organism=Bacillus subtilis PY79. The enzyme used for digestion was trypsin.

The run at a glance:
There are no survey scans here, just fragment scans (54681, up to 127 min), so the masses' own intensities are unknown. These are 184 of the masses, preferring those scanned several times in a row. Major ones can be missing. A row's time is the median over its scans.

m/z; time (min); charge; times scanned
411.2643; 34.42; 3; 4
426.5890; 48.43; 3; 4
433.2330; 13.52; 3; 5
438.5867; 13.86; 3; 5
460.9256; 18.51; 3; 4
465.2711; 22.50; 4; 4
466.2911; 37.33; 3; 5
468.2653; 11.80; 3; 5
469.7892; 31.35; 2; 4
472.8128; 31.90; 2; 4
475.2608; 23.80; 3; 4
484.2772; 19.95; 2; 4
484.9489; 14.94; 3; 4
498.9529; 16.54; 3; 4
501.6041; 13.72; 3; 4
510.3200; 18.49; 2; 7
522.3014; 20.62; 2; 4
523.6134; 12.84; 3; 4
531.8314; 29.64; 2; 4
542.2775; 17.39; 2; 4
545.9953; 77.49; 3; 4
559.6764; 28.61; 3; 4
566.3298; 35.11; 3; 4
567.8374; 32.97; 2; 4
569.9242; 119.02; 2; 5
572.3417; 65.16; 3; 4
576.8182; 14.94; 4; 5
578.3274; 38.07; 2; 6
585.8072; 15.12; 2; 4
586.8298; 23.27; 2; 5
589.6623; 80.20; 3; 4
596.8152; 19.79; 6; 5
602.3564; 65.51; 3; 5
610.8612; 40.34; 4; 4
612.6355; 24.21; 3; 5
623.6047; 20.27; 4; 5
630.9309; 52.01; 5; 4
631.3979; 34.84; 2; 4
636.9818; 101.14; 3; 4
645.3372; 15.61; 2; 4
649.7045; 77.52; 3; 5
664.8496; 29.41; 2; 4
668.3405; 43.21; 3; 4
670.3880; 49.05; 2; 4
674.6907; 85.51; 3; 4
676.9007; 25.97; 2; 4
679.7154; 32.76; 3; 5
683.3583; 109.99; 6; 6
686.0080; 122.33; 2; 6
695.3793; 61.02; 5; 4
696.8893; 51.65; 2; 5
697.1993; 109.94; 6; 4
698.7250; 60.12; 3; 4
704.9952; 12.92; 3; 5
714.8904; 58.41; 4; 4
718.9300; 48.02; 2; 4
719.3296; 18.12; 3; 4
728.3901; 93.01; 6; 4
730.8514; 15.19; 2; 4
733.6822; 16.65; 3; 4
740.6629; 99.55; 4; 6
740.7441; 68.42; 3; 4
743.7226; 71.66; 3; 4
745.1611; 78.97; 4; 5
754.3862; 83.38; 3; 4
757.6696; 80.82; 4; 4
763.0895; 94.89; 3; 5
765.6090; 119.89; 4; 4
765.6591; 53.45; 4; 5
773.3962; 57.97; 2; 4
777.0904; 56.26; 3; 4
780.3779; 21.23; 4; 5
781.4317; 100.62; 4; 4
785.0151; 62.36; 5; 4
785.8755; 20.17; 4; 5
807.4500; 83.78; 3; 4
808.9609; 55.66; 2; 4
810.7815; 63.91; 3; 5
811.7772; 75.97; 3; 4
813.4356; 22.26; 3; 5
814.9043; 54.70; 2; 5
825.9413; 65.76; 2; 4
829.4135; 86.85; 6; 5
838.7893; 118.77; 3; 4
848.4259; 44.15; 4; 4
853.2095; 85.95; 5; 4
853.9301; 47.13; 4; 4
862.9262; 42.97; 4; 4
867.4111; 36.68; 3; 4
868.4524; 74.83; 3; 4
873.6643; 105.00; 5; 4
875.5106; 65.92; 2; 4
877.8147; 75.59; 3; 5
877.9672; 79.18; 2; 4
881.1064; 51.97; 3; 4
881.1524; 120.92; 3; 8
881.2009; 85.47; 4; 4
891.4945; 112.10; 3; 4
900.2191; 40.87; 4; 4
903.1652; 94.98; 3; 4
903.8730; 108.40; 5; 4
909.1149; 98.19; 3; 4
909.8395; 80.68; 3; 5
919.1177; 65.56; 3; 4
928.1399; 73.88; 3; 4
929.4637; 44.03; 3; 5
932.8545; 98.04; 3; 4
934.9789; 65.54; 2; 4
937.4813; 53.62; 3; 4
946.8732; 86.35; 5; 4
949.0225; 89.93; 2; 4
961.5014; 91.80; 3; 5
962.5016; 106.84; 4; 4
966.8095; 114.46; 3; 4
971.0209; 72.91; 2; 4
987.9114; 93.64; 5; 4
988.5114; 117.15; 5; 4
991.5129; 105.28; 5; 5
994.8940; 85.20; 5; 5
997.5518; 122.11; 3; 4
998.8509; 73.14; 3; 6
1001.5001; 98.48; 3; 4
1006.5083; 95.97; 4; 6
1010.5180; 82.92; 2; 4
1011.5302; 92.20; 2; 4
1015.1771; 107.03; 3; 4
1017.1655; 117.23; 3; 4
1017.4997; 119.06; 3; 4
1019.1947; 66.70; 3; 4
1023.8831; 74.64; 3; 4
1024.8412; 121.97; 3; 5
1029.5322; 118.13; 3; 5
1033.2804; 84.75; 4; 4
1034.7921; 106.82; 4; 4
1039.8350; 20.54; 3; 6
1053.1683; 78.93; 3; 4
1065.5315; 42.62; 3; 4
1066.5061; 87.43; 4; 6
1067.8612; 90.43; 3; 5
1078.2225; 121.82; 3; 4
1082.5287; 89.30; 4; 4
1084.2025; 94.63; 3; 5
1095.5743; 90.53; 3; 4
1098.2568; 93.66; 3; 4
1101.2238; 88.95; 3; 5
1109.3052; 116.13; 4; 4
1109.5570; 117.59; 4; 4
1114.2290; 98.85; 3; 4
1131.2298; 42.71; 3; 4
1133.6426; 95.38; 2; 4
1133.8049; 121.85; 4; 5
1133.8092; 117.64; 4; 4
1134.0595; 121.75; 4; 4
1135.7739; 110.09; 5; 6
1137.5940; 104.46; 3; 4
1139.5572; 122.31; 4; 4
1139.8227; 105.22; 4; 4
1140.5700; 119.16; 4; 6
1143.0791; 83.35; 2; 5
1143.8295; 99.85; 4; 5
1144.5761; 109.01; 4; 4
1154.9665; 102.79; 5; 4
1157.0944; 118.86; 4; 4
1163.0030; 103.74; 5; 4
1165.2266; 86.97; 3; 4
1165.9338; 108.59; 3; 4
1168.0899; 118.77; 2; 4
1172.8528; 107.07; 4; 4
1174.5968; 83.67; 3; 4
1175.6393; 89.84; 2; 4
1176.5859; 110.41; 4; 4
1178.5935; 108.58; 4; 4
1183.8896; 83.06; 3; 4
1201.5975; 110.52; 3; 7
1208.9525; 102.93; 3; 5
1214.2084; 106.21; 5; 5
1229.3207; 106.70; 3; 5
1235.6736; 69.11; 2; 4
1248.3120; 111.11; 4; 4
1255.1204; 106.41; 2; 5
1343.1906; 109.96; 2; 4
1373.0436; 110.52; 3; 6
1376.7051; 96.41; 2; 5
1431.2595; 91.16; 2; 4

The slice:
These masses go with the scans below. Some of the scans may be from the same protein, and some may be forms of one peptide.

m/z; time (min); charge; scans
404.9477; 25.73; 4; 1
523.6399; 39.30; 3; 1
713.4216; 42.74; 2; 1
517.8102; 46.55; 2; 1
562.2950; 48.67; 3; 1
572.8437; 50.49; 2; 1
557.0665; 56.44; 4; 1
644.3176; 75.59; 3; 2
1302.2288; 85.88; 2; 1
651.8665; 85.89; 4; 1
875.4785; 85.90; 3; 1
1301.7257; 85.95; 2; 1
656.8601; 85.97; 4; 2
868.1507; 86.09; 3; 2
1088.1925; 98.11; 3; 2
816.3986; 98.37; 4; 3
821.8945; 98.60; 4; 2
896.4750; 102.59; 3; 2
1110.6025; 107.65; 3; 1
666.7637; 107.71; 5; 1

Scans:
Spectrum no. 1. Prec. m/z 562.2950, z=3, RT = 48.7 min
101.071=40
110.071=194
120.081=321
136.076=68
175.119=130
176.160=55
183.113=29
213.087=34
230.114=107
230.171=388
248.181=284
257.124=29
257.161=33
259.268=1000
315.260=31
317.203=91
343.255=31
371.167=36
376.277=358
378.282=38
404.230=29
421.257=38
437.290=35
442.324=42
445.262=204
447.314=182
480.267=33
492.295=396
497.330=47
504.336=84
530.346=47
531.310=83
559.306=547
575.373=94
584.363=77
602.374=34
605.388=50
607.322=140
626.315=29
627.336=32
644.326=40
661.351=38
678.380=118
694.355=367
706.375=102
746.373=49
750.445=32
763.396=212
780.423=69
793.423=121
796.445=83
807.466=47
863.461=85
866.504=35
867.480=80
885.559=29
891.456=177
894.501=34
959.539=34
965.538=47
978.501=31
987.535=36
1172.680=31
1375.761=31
Peptide: [+229.1629]-SQNFGQVSN[+0.9840]AFVR via the M+1 peak
Match confidence: 90%
Fragment annotation: 559.306 b(3), 492.295 y(4), 230.171 whole tag, 694.355 y(6), 120.081 Imm-F, 763.396 b(5), 445.262 b(2), 891.456 b(6), 607.322 y(5), 175.119 y(1), 793.423 y(7), 678.380 a(4), 706.375 b(4), 317.203 b(1), 863.461 a(6), 531.310 a(3), 746.373 b(5)-NH3, 101.071 Imm-Q, 421.257 y(3), 257.161 y(2)-NH3, 978.501 y(9), 404.230 y(3)-NH3

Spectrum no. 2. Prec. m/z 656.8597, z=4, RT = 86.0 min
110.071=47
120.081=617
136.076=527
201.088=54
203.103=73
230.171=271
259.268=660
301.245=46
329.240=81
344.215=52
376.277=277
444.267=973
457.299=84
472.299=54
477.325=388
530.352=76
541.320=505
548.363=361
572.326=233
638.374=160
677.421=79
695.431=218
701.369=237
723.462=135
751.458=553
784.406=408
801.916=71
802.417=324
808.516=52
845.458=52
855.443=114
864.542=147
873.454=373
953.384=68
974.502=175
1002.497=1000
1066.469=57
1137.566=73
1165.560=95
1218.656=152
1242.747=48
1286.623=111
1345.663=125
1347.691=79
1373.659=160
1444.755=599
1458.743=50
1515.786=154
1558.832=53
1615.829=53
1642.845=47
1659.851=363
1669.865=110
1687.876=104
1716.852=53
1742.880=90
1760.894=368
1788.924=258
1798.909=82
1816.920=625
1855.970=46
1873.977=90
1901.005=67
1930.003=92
Peptide: [+229.1629]-VDPPILTGSAPEGTTELFATK[+229.1629] + a sodium ion in place of a proton (+21.982 Da) (site open)
Match confidence: 90%
Fragment annotation: 444.267 b(2), 1816.920 b(16), 120.081 Imm-F, 1444.755 y(11), 751.458 b(5), 541.320 b(3), 477.325 y(2), 1760.894 y(15), 1659.851 y(14), 548.363 y(3), 376.277 y(1), 230.171 whole tag, 1788.924 a(16), 695.431 y(4), 638.374 b(4), 1515.786 y(12), 864.542 b(6), 723.462 a(5), 1669.865 b(15)-H2O, 1687.876 b(15), 1930.003 b(17), 1873.977 y(16), 1742.880 y(15)-H2O, 1798.909 b(16)-H2O, 329.240 b(1), 677.421 y(4)-H2O, 1347.691 y(10), 530.352 y(3)-H2O, 203.103 int. TT, 801.916 y(13)(2+), 808.516 y(5), 301.245 a(1), 1855.970 y(16)-H2O

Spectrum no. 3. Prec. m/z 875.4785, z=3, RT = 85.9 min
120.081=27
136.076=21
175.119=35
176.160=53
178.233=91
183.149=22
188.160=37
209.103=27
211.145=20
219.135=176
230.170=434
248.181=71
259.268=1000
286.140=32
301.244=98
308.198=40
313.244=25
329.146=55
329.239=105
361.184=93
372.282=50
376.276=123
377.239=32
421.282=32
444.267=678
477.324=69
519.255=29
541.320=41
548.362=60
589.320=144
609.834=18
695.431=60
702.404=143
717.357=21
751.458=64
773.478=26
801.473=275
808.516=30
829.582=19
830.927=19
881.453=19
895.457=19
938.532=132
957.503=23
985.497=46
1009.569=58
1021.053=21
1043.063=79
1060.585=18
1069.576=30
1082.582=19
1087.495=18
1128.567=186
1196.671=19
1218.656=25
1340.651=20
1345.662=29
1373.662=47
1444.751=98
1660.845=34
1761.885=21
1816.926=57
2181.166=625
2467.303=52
The same neutral mass as scan 2, in a different charge state and at about the same time. A modification may sit on another residue here, which would move the fragments between the two sites. Shared peaks include scan 2's b(5), b(16), y(1), y(2), y(3), y(4), y(5) and y(11).
Peptide: [+229.1629]-VDPPILTGSAPEGTTELFATK[+229.1629] with a sodium ion in place of a proton (+21.982 Da); the site is not settled
Match confidence: 90%
Fragment annotation: 444.267 b(2), 2181.166 y(19), 230.170 whole tag, 376.276 y(1), 329.239 b(1), 301.244 a(1), 1444.751 y(11), 477.324 y(2), 751.458 b(5), 548.362 y(3), 695.431 y(4), 1816.926 b(16), 541.320 b(3), 308.198 int. PPI, 421.282 int. PPIL, 808.516 y(5), 120.081 Imm-F, 1218.656 y(9), 1082.582 y(19)-NH3(2+), 1060.585 y(7), 609.834 y(9)(2+)

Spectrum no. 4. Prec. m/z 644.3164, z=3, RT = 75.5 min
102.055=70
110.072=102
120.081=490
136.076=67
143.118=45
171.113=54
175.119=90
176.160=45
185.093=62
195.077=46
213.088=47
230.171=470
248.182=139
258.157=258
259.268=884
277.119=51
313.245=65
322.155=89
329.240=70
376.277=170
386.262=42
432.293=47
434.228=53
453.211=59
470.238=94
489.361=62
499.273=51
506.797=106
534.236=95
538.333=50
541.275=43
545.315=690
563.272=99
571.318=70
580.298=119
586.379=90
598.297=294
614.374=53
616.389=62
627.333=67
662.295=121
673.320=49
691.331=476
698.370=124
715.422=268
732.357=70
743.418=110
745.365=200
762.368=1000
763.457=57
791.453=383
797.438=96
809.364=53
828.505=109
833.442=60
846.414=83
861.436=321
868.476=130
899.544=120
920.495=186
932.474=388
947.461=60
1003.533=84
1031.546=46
Peptide: [+229.1629]-VTDVFETTFGAPDM[+15.9949]R
Match confidence: 99%
Fragment annotation: 545.315 b(3), 120.081 Imm-F, 230.171 whole tag, 791.453 b(5), 598.297 y(6)-CH4SO, 258.157 y(2)-CH4SO, 745.365 y(7)-CH4SO, 920.495 b(6), 662.295 y(6), 534.236 y(4), 470.238 y(4)-CH4SO, 175.119 y(1), 322.155 y(2), 1003.533 b(7)-H2O, 846.414 y(8)-CH4SO, 102.055 Imm-E, 329.240 b(1), 947.461 y(9)-CH4SO, 763.457 a(5), 809.364 y(7), 541.275 y(5)-CH4SO

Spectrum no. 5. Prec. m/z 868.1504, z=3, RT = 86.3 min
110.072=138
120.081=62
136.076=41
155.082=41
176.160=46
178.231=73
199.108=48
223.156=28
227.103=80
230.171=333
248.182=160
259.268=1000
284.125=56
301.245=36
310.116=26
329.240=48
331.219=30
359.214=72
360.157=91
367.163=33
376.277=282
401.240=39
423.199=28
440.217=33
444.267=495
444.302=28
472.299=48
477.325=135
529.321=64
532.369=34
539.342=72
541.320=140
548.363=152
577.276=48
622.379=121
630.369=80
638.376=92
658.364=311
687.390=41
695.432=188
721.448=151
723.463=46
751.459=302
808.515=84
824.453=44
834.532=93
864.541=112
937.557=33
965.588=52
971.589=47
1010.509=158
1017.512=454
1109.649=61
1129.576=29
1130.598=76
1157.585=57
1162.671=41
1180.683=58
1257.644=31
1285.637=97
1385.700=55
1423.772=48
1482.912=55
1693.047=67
Compared with scan 2, this peptide measures about 21.98 Da lighter. Recurring here: that scan's b(4), b(5), b(6), y(1), y(2), y(3), y(4) and y(5).
Peptide: [+229.1629]-VDPPILTGSAPEGTTELFATK[+229.1629]
Match confidence: 99%
Fragment annotation: 444.267 b(2), 230.171 whole tag, 751.459 b(5), 376.277 y(1), 695.432 y(4), 548.363 y(3), 541.320 b(3), 477.325 y(2), 864.541 b(6), 638.376 b(4), 808.515 y(5), 120.081 Imm-F, 1109.649 b(9), 1180.683 b(10), 284.125 int. PEG, 965.588 b(7), 329.240 b(1), 723.463 a(5), 1162.671 b(10)-H2O, 301.245 a(1), 937.557 y(6)

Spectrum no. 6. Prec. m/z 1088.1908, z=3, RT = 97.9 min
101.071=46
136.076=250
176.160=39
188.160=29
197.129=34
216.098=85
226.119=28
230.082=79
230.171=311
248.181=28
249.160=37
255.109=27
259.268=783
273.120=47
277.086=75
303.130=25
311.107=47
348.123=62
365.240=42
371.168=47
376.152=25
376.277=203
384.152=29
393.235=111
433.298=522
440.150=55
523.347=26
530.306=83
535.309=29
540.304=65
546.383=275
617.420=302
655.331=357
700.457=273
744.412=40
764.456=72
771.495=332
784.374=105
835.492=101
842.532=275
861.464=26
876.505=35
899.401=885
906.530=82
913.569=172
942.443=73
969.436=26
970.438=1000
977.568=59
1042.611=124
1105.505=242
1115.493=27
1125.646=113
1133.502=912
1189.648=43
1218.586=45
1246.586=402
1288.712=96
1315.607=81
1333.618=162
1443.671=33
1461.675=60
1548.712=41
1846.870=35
Peptide: [+229.1629]-YFDEDAYLSQSGQLYM[+15.9949]EAAAM[+15.9949]ALGK[+229.1629]
Match confidence: 99%
Fragment annotation: 970.438 b(6), 1133.502 b(7), 899.401 b(5), 433.298 y(2), 1246.586 b(8), 655.331 b(3), 771.495 y(6)-CH4SO, 230.171 whole tag, 617.420 y(4), 546.383 y(3), 842.532 y(7)-CH4SO, 700.457 y(5)-CH4SO, 136.076 Imm-Y, 1105.505 a(7), 376.277 y(1), 913.569 y(8)-CH4SO, 1333.618 b(9), 1042.611 y(9)-CH4SO, 393.235 b(1), 784.374 b(4), 835.492 y(6), 216.098 int. SQ, 906.530 y(7), 1315.607 b(9)-H2O, 277.086 int. M[+15.9949]E, 942.443 a(6), 764.456 y(5), 540.304 b(2), 348.123 int. M[+15.9949]EA, 1461.675 b(10), 977.568 y(8), 440.150 int. YM[+15.9949]E, 311.107 int. YM[+15.9949], 273.120 int. QSG, 101.071 Imm-Q, 1218.586 a(8), 1189.648 y(10)-CH4SO, 365.240 a(1), 1548.712 b(11), 1846.870 b(14), 1443.671 b(10)-H2O, 1115.493 b(7)-H2O, 255.109 int. QSG-H2O, 303.130 int. SQS

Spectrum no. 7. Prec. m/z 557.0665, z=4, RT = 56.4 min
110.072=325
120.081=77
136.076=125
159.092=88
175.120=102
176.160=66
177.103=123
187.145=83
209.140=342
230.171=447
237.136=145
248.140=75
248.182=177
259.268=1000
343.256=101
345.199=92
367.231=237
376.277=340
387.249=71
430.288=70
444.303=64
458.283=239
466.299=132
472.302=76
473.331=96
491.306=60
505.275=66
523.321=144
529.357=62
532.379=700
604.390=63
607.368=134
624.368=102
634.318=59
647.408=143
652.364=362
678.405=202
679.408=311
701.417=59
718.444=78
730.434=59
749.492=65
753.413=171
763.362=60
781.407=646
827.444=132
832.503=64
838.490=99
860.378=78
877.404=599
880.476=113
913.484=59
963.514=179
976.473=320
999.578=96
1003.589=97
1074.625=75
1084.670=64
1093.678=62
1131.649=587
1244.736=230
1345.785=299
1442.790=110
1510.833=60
Peptide: [+229.1629]-HVGEEVTIGAWVAN[+0.9840]K[+229.1629]R
Match confidence: 99%
Fragment annotation: 532.379 y(2), 781.407 b(5), 1131.649 y(8), 230.171 whole tag, 652.364 b(4), 110.072 Imm-H, 1345.785 y(10), 367.231 b(1), 1244.736 y(9), 963.514 b(7)-H2O, 753.413 a(5), 523.321 b(3), 647.408 y(3), 466.299 b(2), 880.476 b(6), 175.120 y(1), 624.368 a(4), 1003.589 y(6), 159.092 Imm-W, 718.444 y(4), 1074.625 y(7), 701.417 y(4)-NH3

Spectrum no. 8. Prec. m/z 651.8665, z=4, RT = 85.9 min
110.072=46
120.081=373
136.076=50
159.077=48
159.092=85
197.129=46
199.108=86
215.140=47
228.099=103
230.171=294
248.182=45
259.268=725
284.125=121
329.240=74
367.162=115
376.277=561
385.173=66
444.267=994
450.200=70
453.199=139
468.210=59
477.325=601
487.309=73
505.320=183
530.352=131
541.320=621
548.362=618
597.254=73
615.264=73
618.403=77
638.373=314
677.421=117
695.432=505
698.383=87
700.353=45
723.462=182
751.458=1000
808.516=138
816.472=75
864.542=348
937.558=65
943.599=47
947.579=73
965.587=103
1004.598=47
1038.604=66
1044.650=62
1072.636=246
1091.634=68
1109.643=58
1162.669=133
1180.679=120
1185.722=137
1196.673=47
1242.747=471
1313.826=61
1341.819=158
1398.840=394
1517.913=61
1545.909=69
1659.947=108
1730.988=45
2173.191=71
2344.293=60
Peptide: [+229.1629]-VDPPILTGSAPEGTTELFATK[+229.1629] via the M+2 peak
Match confidence: 99%
Fragment annotation: 751.458 b(5), 444.267 b(2), 541.320 b(3), 548.362 y(3), 477.325 y(2), 376.277 y(1), 695.432 y(4), 120.081 Imm-F, 864.542 b(6), 638.373 b(4), 230.171 whole tag, 723.462 a(5), 808.516 y(5), 1162.669 b(10)-H2O, 530.352 y(3)-H2O, 284.125 int. PEG, 1180.679 b(10), 677.421 y(4)-H2O, 965.587 b(7), 329.240 b(1), 615.264 int. PEGTTE, 947.579 b(7)-H2O, 1091.634 b(9)-H2O, 1038.604 y(7), 385.173 int. SAPE, 937.558 y(6), 1109.643 b(9), 159.077 int. TG, 1196.673 y(9), 1004.598 b(8)-H2O, 215.140 int. LT, 197.129 int. LT-H2O

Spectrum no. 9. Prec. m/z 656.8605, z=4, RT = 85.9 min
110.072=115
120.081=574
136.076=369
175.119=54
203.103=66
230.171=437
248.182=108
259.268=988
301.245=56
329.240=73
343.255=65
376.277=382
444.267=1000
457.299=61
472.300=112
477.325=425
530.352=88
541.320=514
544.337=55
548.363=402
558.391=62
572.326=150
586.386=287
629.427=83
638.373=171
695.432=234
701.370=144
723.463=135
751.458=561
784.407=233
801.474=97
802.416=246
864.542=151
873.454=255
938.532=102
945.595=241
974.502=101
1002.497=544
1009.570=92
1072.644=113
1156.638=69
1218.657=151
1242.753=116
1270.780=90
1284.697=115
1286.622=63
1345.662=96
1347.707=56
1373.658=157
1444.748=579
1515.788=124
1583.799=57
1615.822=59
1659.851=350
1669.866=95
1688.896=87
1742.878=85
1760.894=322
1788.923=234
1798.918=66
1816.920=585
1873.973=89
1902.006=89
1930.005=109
Same neutral mass as scan 3, in a different charge state and at about the same time. A modification may sit on another residue here, which would move the fragments between the two sites. Recurring here: that scan's b(3), b(5), b(16), y(1), y(2), y(3), y(4) and y(11).
Peptide: [+229.1629]-VDPPILTGSAPEGTTELFATK[+229.1629] plus a sodium ion in place of a proton (+21.982 Da), site not determined
Match confidence: 90%
Fragment annotation: 444.267 b(2), 1816.920 b(16), 1444.748 y(11), 120.081 Imm-F, 751.458 b(5), 541.320 b(3), 230.171 whole tag, 477.325 y(2), 548.363 y(3), 376.277 y(1), 1659.851 y(14), 1760.894 y(15), 1788.923 a(16), 695.432 y(4), 638.373 b(4), 864.542 b(6), 723.463 a(5), 1515.788 y(12), 1930.005 b(17), 1669.866 b(15)-H2O, 1873.973 y(16), 1902.006 a(17), 530.352 y(3)-H2O, 1742.878 y(15)-H2O, 329.240 b(1), 1798.918 b(16)-H2O, 203.103 int. TT, 1347.707 y(10), 301.245 a(1)

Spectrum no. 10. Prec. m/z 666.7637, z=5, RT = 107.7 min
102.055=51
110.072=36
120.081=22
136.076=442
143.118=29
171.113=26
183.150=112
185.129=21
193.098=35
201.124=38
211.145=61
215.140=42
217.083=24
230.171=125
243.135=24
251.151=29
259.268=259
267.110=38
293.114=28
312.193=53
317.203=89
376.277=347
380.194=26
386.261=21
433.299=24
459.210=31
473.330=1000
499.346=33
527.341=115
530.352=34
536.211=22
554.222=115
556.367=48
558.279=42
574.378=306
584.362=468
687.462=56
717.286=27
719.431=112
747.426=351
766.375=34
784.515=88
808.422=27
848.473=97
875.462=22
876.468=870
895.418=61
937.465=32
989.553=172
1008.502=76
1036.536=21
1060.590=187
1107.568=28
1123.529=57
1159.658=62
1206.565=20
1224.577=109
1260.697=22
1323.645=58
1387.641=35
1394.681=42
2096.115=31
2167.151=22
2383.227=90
Peptide: [+229.1629]-SPLGYELAVTDIEVIHEATDYPITPK[+229.1629]
Match confidence: 99%
Fragment annotation: 473.330 y(2), 876.468 b(6), 584.362 b(4), 136.076 Imm-Y, 747.426 b(5), 376.277 y(1), 574.378 y(3), 1060.590 b(8), 989.553 b(7), 230.171 whole tag, 527.341 b(3), 719.431 a(5), 183.150 int. PL-CO, 848.473 a(6), 2383.227 b(20), 317.203 b(1), 784.515 y(5), 1159.658 b(9), 211.145 int. PL, 687.462 y(4), 312.193 int. PIT, 102.055 Imm-E, 556.367 y(3)-H2O, 215.140 int. IT, 201.124 int. VT, 267.110 int. HE, 110.072 Imm-H, 499.346 a(3), 2096.115 b(17), 459.210 int. TDIE, 143.118 int. LG-CO, 251.151 int. IH, 293.114 int. YE, 380.194 int. IHE, 171.113 int. LG, 217.083 int. TD, 243.135 int. EL, 2167.151 b(18), 1260.697 b(10), 185.129 int. LA, 386.261 a(2)

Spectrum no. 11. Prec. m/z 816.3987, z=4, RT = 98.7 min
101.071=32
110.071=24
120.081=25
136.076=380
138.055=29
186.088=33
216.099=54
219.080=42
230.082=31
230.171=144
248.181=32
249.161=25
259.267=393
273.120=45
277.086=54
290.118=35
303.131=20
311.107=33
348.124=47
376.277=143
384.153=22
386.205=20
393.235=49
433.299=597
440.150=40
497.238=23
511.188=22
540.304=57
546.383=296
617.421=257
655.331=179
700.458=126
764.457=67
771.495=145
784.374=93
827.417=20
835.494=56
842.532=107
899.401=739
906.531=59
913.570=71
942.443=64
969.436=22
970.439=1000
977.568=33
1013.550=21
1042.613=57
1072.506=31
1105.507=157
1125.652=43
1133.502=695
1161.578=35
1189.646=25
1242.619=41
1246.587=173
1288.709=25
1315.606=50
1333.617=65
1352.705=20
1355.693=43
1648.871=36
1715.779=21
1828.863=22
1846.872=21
The same neutral mass as scan 6, in a different charge state. Shared peaks include that scan's y(1), y(2), y(3), y(4), y(5), y(6), y(7) and y(8).
Peptide: [+229.1629]-YFDEDAYLSQSGQLYM[+15.9949]EAAAM[+15.9949]ALGK[+229.1629]
Match confidence: 99%
Fragment annotation: 970.439 b(6), 899.401 b(5), 1133.502 b(7), 433.299 y(2), 136.076 Imm-Y, 546.383 y(3), 617.421 y(4), 655.331 b(3), 1246.587 b(8), 1105.507 a(7), 771.495 y(6)-CH4SO, 230.171 whole tag, 376.277 y(1), 700.458 y(5)-CH4SO, 842.532 y(7)-CH4SO, 784.374 b(4), 913.570 y(8)-CH4SO, 764.457 y(5), 1333.617 b(9), 942.443 a(6), 906.531 y(7), 540.304 b(2), 1042.613 y(9)-CH4SO, 835.494 y(6), 216.099 int. SQ, 277.086 int. M[+15.9949]E, 1315.606 b(9)-H2O, 393.235 b(1), 348.124 int. M[+15.9949]EA, 273.120 int. QSG, 219.080 int. AM[+15.9949], 440.150 int. YM[+15.9949]E, 290.118 int. AAM[+15.9949], 186.088 int. GQ, 311.107 int. YM[+15.9949], 977.568 y(8), 101.071 Imm-Q, 120.081 Imm-F, 1189.646 y(10)-CH4SO, 511.188 int. YM[+15.9949]EA, 1828.863 b(14)-H2O, 1846.872 b(14), 1715.779 b(13)-H2O, 1352.705 y(11)-CH4SO, 386.205 int. SGQL, 303.131 int. SQS

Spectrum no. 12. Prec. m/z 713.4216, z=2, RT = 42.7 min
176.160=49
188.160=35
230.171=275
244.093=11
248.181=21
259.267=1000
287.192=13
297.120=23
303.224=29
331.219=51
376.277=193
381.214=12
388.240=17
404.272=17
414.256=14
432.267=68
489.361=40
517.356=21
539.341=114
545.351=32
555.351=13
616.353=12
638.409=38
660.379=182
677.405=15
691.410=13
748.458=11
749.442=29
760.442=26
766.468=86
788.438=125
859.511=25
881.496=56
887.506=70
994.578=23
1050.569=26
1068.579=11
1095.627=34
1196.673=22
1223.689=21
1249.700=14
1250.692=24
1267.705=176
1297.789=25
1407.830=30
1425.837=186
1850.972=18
Peptide: [+229.1629]-TTIN[+0.9840]QVYK[+229.1629]
Match confidence: 99%
Fragment annotation: 230.171 whole tag, 376.277 y(1), 1425.837 p, 660.379 b(4), 788.438 b(5), 539.341 y(2), 766.468 y(4), 887.506 b(6), 432.267 b(2), 881.496 y(5), 331.219 b(1), 638.409 y(3), 1095.627 y(7), 545.351 b(3), 303.224 a(1), 749.442 y(4)-NH3, 760.442 a(5), 1050.569 b(7), 859.511 a(6), 994.578 y(6), 517.356 a(3), 404.272 a(2), 414.256 b(2)-H2O, 748.458 y(4)-H2O

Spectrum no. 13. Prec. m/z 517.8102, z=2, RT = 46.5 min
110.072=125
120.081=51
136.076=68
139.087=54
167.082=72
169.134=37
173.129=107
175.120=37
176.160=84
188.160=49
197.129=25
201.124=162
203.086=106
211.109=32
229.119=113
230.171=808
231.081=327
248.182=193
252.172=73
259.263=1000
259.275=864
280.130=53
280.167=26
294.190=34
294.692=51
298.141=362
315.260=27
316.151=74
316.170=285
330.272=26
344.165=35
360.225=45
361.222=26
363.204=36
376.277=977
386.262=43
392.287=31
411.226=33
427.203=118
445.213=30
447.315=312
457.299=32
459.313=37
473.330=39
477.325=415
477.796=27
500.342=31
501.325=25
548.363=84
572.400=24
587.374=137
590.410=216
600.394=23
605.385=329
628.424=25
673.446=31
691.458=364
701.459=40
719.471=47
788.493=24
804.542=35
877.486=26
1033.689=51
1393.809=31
Peptide: [+42.0106]-MTISLAK[+229.1629]
Match confidence: 85%
Fragment annotation: 376.277 y(1), 230.171 whole tag, 447.315 y(2)

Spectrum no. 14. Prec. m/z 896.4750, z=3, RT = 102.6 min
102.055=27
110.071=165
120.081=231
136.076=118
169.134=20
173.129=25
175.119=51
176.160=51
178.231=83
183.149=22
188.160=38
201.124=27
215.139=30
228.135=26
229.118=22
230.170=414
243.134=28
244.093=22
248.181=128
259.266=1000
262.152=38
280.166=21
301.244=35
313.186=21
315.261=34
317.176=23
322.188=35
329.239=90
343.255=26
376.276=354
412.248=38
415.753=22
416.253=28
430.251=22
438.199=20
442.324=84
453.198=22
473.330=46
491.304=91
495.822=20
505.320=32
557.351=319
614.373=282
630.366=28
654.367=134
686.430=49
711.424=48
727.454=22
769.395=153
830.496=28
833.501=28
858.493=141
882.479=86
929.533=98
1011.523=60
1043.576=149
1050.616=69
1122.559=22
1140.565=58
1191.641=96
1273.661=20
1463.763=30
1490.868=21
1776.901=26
Peptide: no reliable match
Seems to contain ions of: [+229.1629]-VIDGPFANFTGSIEEIDYDK[+229.1629] (3+, m/z 896.80): 376.276 y(1), 442.324 b(2), 491.304 y(2), 557.351 b(3), 614.373 b(4), 654.367 y(3), 711.424 b(5), 769.395 y(4), 858.493 b(6), 882.479 y(5), 929.533 b(7), 1011.523 y(6), 1043.576 b(8), 1140.565 y(7)

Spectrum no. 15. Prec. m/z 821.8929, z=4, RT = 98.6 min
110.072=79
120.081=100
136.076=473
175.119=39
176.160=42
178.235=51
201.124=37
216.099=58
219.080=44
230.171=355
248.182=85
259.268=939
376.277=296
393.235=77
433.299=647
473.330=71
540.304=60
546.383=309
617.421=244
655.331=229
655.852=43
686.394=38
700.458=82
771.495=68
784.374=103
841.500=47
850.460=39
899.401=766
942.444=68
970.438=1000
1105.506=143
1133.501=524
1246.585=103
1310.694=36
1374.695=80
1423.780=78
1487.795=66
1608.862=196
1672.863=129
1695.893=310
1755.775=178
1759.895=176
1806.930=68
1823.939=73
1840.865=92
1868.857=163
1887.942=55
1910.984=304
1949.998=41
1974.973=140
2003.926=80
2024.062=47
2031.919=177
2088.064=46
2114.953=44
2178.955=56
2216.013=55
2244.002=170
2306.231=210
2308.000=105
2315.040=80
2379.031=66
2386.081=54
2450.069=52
Compared with scan 11, this peptide measures about 21.98 Da heavier. Shared peaks include scan 11's b(5), b(6), b(7), b(8), y(1), y(2), y(3) and y(4).
Peptide: [+229.1629]-YFDEDAYLSQSGQLYMEAAAM[+15.9949]ALGK[+229.1629] + a potassium ion in place of a proton (+37.956 Da) (site open)
Match confidence: 70%
Close rivals: [+229.1629]-YFDEDAYLSQSGQLYM[+15.9949]EAAAMALGK[+229.1629] with a potassium ion in place of a proton (+37.956 Da) (unlocalised) (20%)
The doubt is over which residue is modified.
Fragment annotation for the leading candidate: 970.438 b(6), 899.401 b(5), 433.299 y(2), 1133.501 b(7), 136.076 Imm-Y, 230.171 whole tag, 546.383 y(3), 376.277 y(1), 617.421 y(4), 655.331 b(3), 1105.506 a(7), 1974.973 y(17)-CH4SO, 784.374 b(4), 1246.585 b(8), 120.081 Imm-F, 700.458 y(5)-CH4SO, 393.235 b(1), 771.495 y(6)-CH4SO, 942.444 a(6), 2379.031 b(18), 540.304 b(2), 216.099 int. SQ, 1887.942 y(16)-CH4SO, 2450.069 b(19), 219.080 int. AM[+15.9949], 201.124 int. LS

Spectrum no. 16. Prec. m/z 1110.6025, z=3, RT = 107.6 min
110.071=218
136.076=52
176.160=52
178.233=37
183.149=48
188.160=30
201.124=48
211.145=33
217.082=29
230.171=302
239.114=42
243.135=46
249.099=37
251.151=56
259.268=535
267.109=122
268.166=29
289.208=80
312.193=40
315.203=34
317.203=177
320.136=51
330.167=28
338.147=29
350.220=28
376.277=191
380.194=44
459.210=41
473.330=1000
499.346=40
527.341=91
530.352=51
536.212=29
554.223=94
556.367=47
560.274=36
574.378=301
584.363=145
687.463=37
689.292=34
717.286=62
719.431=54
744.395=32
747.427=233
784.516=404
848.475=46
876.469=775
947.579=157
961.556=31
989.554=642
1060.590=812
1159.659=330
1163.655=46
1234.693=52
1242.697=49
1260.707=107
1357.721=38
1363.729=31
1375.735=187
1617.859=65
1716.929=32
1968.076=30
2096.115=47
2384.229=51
Same neutral mass as scan 10, at another charge and at about the same time. Shared peaks include scan 10's b(9), b(10), b(17), y(1), y(2), y(3), y(4) and y(5).
Peptide: [+229.1629]-SPLGYELAVTDIEVIHEATDYPITPK[+229.1629]
Match confidence: 99%
Fragment annotation: 473.330 y(2), 1060.590 b(8), 876.469 b(6), 989.554 b(7), 784.516 y(5), 1159.659 b(9), 230.171 whole tag, 574.378 y(3), 747.427 b(5), 110.071 Imm-H, 376.277 y(1), 1375.735 b(11), 317.203 b(1), 947.579 y(6), 584.363 b(4), 267.109 int. HE, 1260.707 b(10), 527.341 b(3), 289.208 a(1), 1617.859 b(13), 251.151 int. IH, 719.431 a(5), 136.076 Imm-Y, 1234.693 y(9), 320.136 int. HEA-H2O, 1242.697 b(10)-H2O, 201.124 int. VT, 183.149 int. PL-CO, 2096.115 b(17), 556.367 y(3)-H2O, 243.135 int. EL, 848.475 a(6), 1163.655 y(8), 380.194 int. IHE, 239.114 int. HE-CO, 459.210 int. TDIE, 312.193 int. PIT, 499.346 a(3), 1357.721 b(11)-H2O, 687.463 y(4), 249.099 int. HE-H2O, 560.274 int. PLGYE, 211.145 int. PL, 1716.929 b(14), 1363.729 y(10), 961.556 a(7), 268.166 int. PLG, 338.147 int. HEA, 217.082 int. TD, 350.220 int. VIH, 330.167 int. TDI

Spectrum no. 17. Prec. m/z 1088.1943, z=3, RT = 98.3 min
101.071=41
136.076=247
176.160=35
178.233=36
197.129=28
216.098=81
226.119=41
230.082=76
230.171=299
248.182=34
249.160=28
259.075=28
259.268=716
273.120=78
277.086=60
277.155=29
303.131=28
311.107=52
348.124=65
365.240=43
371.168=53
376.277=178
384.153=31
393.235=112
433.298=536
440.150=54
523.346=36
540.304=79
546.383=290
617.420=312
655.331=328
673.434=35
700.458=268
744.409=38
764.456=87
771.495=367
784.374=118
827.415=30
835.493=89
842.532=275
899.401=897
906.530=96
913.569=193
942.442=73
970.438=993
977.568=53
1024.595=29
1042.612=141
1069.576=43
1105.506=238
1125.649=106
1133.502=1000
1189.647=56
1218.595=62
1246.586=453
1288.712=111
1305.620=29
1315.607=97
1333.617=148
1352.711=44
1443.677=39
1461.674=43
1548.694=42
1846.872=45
The same neutral mass as scan 11, at another charge and at about the same time. Shared peaks include that scan's y(1), y(2), y(3), y(4), y(5), y(6), y(7) and y(8).
Peptide: [+229.1629]-YFDEDAYLSQSGQLYM[+15.9949]EAAAM[+15.9949]ALGK[+229.1629]
Match confidence: 99%
Fragment annotation: 1133.502 b(7), 970.438 b(6), 899.401 b(5), 433.298 y(2), 1246.586 b(8), 771.495 y(6)-CH4SO, 655.331 b(3), 617.420 y(4), 230.171 whole tag, 546.383 y(3), 842.532 y(7)-CH4SO, 700.458 y(5)-CH4SO, 136.076 Imm-Y, 1105.506 a(7), 913.569 y(8)-CH4SO, 376.277 y(1), 1333.617 b(9), 1042.612 y(9)-CH4SO, 784.374 b(4), 393.235 b(1), 1315.607 b(9)-H2O, 906.530 y(7), 835.493 y(6), 764.456 y(5), 216.098 int. SQ, 540.304 b(2), 273.120 int. QSG, 942.442 a(6), 348.124 int. M[+15.9949]EA, 1218.595 a(8), 277.086 int. M[+15.9949]E, 1189.647 y(10)-CH4SO, 440.150 int. YM[+15.9949]E, 977.568 y(8), 311.107 int. YM[+15.9949], 1846.872 b(14), 1352.711 y(11)-CH4SO, 365.240 a(1), 1461.674 b(10), 101.071 Imm-Q, 1443.677 b(10)-H2O, 277.155 int. YL, 1305.620 a(9), 249.160 int. YL-CO, 303.131 int. SQS, 259.075 int. M[+15.9949]E-H2O

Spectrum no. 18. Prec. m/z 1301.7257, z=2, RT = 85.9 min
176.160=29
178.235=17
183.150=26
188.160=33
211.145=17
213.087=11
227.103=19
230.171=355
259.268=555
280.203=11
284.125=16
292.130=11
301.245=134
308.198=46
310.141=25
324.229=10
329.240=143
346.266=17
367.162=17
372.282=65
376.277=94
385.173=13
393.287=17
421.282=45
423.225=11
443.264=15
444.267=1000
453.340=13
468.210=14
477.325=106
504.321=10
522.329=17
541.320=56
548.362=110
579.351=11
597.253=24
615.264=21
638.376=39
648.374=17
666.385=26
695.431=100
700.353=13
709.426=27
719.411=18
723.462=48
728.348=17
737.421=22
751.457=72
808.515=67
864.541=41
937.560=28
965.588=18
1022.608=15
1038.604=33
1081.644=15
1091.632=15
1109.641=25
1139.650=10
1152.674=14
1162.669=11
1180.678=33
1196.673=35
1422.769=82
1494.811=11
Same neutral mass as scan 5, in a different charge state and at about the same time. The peaks in common include that scan's b(9), b(10), y(1), y(2), y(3), y(4), y(5) and y(6).
Peptide: [+229.1629]-VDPPILTGSAPEGTTELFATK[+229.1629]
Match confidence: 99%
Fragment annotation: 444.267 b(2), 230.171 whole tag, 329.240 b(1), 301.245 a(1), 548.362 y(3), 477.325 y(2), 695.431 y(4), 376.277 y(1), 1422.769 y(11), 751.457 b(5), 808.515 y(5), 541.320 b(3), 723.462 a(5), 308.198 int. PPI, 421.282 int. PPIL, 864.541 b(6), 638.376 b(4), 1196.673 y(9), 1180.678 b(10), 1038.604 y(7), 937.560 y(6), 183.150 int. PI-CO, 1109.641 b(9), 310.141 int. DPP, 615.264 int. PEGTTE, 227.103 int. PE, 965.588 b(7), 211.145 int. PI, 522.329 int. PPILT, 284.125 int. PEG, 1091.632 b(9)-H2O, 1081.644 a(9), 1022.608 b(8), 385.173 int. SAPE, 1162.669 b(10)-H2O, 423.225 int. DPPI, 213.087 int. DP, 579.351 int. PPILTG, 1139.650 y(8), 324.229 int. PIL

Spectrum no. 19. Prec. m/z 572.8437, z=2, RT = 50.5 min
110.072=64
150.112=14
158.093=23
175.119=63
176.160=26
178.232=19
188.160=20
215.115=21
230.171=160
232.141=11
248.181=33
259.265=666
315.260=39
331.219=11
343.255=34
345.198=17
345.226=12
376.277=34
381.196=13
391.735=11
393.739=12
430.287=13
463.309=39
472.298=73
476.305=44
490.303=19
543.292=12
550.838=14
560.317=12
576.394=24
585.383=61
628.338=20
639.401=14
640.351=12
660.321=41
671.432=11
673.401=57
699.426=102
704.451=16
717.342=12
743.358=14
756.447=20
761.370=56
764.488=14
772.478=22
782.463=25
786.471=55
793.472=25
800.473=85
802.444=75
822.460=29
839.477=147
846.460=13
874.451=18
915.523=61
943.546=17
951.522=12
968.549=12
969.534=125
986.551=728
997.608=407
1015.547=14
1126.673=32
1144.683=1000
Peptide: [+229.1629]-IELNTLGR
Match confidence: 90%
Fragment annotation: 230.171 whole tag, 699.426 b(4), 800.473 b(5), 802.444 y(7), 472.298 b(2), 175.119 y(1), 585.383 b(3), 673.401 y(6), 315.260 a(1), 343.255 b(1), 782.463 b(5)-H2O, 158.093 y(1)-NH3, 772.478 a(5), 215.115 y(2)-NH3, 345.226 y(3), 560.317 y(5), 543.292 y(5)-NH3, 232.141 y(2), 671.432 a(4)

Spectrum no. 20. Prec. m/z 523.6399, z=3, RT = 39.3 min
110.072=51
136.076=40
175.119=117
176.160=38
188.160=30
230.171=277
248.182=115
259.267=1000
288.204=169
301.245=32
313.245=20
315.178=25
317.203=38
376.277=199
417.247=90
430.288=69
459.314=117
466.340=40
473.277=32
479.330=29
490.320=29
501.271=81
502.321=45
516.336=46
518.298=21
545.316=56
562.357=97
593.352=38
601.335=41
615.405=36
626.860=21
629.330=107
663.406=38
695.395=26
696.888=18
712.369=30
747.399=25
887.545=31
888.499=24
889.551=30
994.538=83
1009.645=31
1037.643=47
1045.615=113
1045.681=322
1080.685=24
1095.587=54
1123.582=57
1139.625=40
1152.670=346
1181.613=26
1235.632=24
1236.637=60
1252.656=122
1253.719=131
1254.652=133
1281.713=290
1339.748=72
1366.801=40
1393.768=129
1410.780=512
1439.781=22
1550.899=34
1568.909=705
Peptide: [+229.1629]-SLYSK[+229.1629]DELR
Match confidence: 99%
Fragment annotation: 1568.909 p, 1152.670 b(6), 1281.713 b(7), 230.171 whole tag, 288.204 y(2), 1253.719 a(7), 175.119 y(1), 417.247 y(3), 430.288 b(2), 1037.643 b(5), 136.076 Imm-Y, 1139.625 y(7), 593.352 b(3), 317.203 b(1), 1009.645 a(5), 626.860 y(8)(2+)

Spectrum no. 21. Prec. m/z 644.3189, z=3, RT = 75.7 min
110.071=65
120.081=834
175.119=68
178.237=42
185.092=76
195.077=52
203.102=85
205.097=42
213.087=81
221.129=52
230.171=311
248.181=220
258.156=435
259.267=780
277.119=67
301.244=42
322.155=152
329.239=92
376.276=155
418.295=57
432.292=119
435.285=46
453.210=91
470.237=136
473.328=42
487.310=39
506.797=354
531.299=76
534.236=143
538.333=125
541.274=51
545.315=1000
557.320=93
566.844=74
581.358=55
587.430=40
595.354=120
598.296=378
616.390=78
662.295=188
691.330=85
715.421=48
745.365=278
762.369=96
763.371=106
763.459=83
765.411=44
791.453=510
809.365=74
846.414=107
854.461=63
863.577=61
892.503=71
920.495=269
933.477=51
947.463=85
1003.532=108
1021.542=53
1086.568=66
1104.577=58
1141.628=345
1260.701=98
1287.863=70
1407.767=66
The same precursor as scan 4 and at about the same time. The peaks in common include that scan's b(3), b(5), b(6), y(1), y(2), y(4), y(6) and y(7).
Peptide: [+229.1629]-VTDVFETTFGAPDM[+15.9949]R
Match confidence: 99%
Fragment annotation: 545.315 b(3), 120.081 Imm-F, 791.453 b(5), 258.156 y(2)-CH4SO, 598.296 y(6)-CH4SO, 230.171 whole tag, 745.365 y(7)-CH4SO, 920.495 b(6), 662.295 y(6), 322.155 y(2), 534.236 y(4), 470.237 y(4)-CH4SO, 1003.532 b(7)-H2O, 846.414 y(8)-CH4SO, 329.239 b(1), 947.463 y(9)-CH4SO, 763.459 a(5), 809.365 y(7), 892.503 a(6), 175.119 y(1), 1104.577 b(8)-H2O, 1021.542 b(7), 541.274 y(5)-CH4SO, 301.244 a(1)

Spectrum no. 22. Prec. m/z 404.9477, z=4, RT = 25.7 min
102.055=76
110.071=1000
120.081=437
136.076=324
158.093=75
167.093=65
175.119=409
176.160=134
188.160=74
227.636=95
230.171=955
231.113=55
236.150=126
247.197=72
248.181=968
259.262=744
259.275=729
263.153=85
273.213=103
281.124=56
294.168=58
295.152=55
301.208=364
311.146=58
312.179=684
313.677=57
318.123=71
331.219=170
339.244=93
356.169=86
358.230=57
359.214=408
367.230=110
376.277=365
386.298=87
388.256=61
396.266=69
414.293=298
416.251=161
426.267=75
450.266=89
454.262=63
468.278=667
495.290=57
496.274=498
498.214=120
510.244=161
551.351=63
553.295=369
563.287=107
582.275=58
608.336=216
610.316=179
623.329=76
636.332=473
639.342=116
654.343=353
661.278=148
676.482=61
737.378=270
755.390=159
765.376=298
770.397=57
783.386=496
Peptide: [+229.1629]-EHGTEFLM[+15.9949]DHR
Match confidence: 99%
Fragment annotation: 110.071 Imm-H, 230.171 whole tag, 312.179 y(2), 468.278 a(2), 496.274 b(2), 783.386 b(5), 636.332 b(4)-H2O, 120.081 Imm-F, 175.119 y(1), 359.214 b(1), 553.295 b(3), 654.343 b(4), 765.376 b(5)-H2O, 331.219 a(1), 510.244 y(4)-CH4SO, 755.390 a(5), 102.055 Imm-E, 623.329 y(5)-CH4SO, 158.093 y(1)-NH3, 294.168 y(2)-H2O, 770.397 y(6)-CH4SO, 295.152 y(2)-NH3

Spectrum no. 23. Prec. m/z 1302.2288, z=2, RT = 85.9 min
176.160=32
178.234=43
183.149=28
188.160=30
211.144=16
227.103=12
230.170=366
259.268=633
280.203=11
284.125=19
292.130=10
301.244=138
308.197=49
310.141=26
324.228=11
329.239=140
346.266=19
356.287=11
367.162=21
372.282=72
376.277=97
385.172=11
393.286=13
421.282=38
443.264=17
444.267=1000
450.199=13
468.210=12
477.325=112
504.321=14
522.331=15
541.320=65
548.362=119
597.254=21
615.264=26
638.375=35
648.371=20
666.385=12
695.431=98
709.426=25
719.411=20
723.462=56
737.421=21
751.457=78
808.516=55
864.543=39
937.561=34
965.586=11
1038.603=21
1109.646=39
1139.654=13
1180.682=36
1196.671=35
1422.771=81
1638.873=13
Peptide: [+229.1629]-VDPPILTGSAPEGTTELFATK[+229.1629] via the M+1 peak
Match confidence: 99%
Fragment annotation: 444.267 b(2), 230.170 whole tag, 329.239 b(1), 301.244 a(1), 548.362 y(3), 477.325 y(2), 695.431 y(4), 376.277 y(1), 1422.771 y(11), 751.457 b(5), 541.320 b(3), 723.462 a(5), 808.516 y(5), 308.197 int. PPI, 864.543 b(6), 1109.646 b(9), 421.282 int. PPIL, 1180.682 b(10), 638.375 b(4), 1196.671 y(9), 937.561 y(6), 183.149 int. PI-CO, 310.141 int. DPP, 615.264 int. PEGTTE, 1038.603 y(7), 284.125 int. PEG, 211.144 int. PI, 522.331 int. PPILT, 1139.654 y(8), 227.103 int. PE, 965.586 b(7), 385.172 int. SAPE, 324.228 int. PIL

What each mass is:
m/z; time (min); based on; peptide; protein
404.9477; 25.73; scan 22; [+229.1629]-EHGTEFLM[+15.9949]DHR; asnS
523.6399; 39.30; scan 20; [+229.1629]-SLYSK[+229.1629]DELR; yhfF
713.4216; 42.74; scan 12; [+229.1629]-TTIN[+0.9840]QVYK[+229.1629]; asnS
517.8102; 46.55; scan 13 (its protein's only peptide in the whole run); [+42.0106]-MTISLAK[+229.1629]; yceD (rests on one peptide)
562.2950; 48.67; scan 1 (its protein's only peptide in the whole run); [+229.1629]-SQNFGQVSN[+0.9840]AFVR via the M+1 peak; yceD (or a close relative) (rests on one peptide)
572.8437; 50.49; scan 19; [+229.1629]-IELNTLGR; asnS
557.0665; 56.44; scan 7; [+229.1629]-HVGEEVTIGAWVAN[+0.9840]K[+229.1629]R; asnS
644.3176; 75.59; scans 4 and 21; [+229.1629]-VTDVFETTFGAPDM[+15.9949]R; yhfF
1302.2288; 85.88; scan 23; [+229.1629]-VDPPILTGSAPEGTTELFATK[+229.1629] via the M+1 peak; asnS
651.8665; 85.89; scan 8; [+229.1629]-VDPPILTGSAPEGTTELFATK[+229.1629] via the M+2 peak; asnS
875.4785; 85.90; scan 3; [+229.1629]-VDPPILTGSAPEGTTELFATK[+229.1629] + a sodium ion in place of a proton (+21.982 Da) (site open); asnS
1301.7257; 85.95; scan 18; [+229.1629]-VDPPILTGSAPEGTTELFATK[+229.1629]; asnS
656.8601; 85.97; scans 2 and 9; [+229.1629]-VDPPILTGSAPEGTTELFATK[+229.1629] + a sodium ion in place of a proton (+21.982 Da) (site open); asnS
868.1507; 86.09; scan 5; [+229.1629]-VDPPILTGSAPEGTTELFATK[+229.1629]; asnS
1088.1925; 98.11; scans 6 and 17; [+229.1629]-YFDEDAYLSQSGQLYM[+15.9949]EAAAM[+15.9949]ALGK[+229.1629]; asnS
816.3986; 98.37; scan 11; [+229.1629]-YFDEDAYLSQSGQLYM[+15.9949]EAAAM[+15.9949]ALGK[+229.1629]; asnS
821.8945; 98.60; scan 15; [+229.1629]-YFDEDAYLSQSGQLYMEAAAM[+15.9949]ALGK[+229.1629] with a potassium ion in place of a proton (+37.956 Da); the site is not settled (site uncertain); asnS
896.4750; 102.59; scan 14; no label; -
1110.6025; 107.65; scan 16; [+229.1629]-SPLGYELAVTDIEVIHEATDYPITPK[+229.1629]; asnS
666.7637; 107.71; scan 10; [+229.1629]-SPLGYELAVTDIEVIHEATDYPITPK[+229.1629]; asnS

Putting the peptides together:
- Scans 1 and 13: 2 peptides of General stress protein 16U (yceD, P80875). These scans cover residues 1-7 and 119-131 of its 193 residues. 1 of the peptides could also come from a close relative.
- Scans 2, 3, 5, 6, 7, 8, 9, 10, 11, 12, 15, 16, 17, 18, 19, 22 and 23: 7 peptides of Asparagine--tRNA ligase (asnS, P39772). These scans cover residues 3-26, 81-117, 152-197 and 255-262 of its 430 residues.
- Scans 4, 20 and 21: 2 peptides of Uncharacterized protein YhfF (yhfF, O07604). These scans cover residues 39-47 and 72-86 of its 135 residues.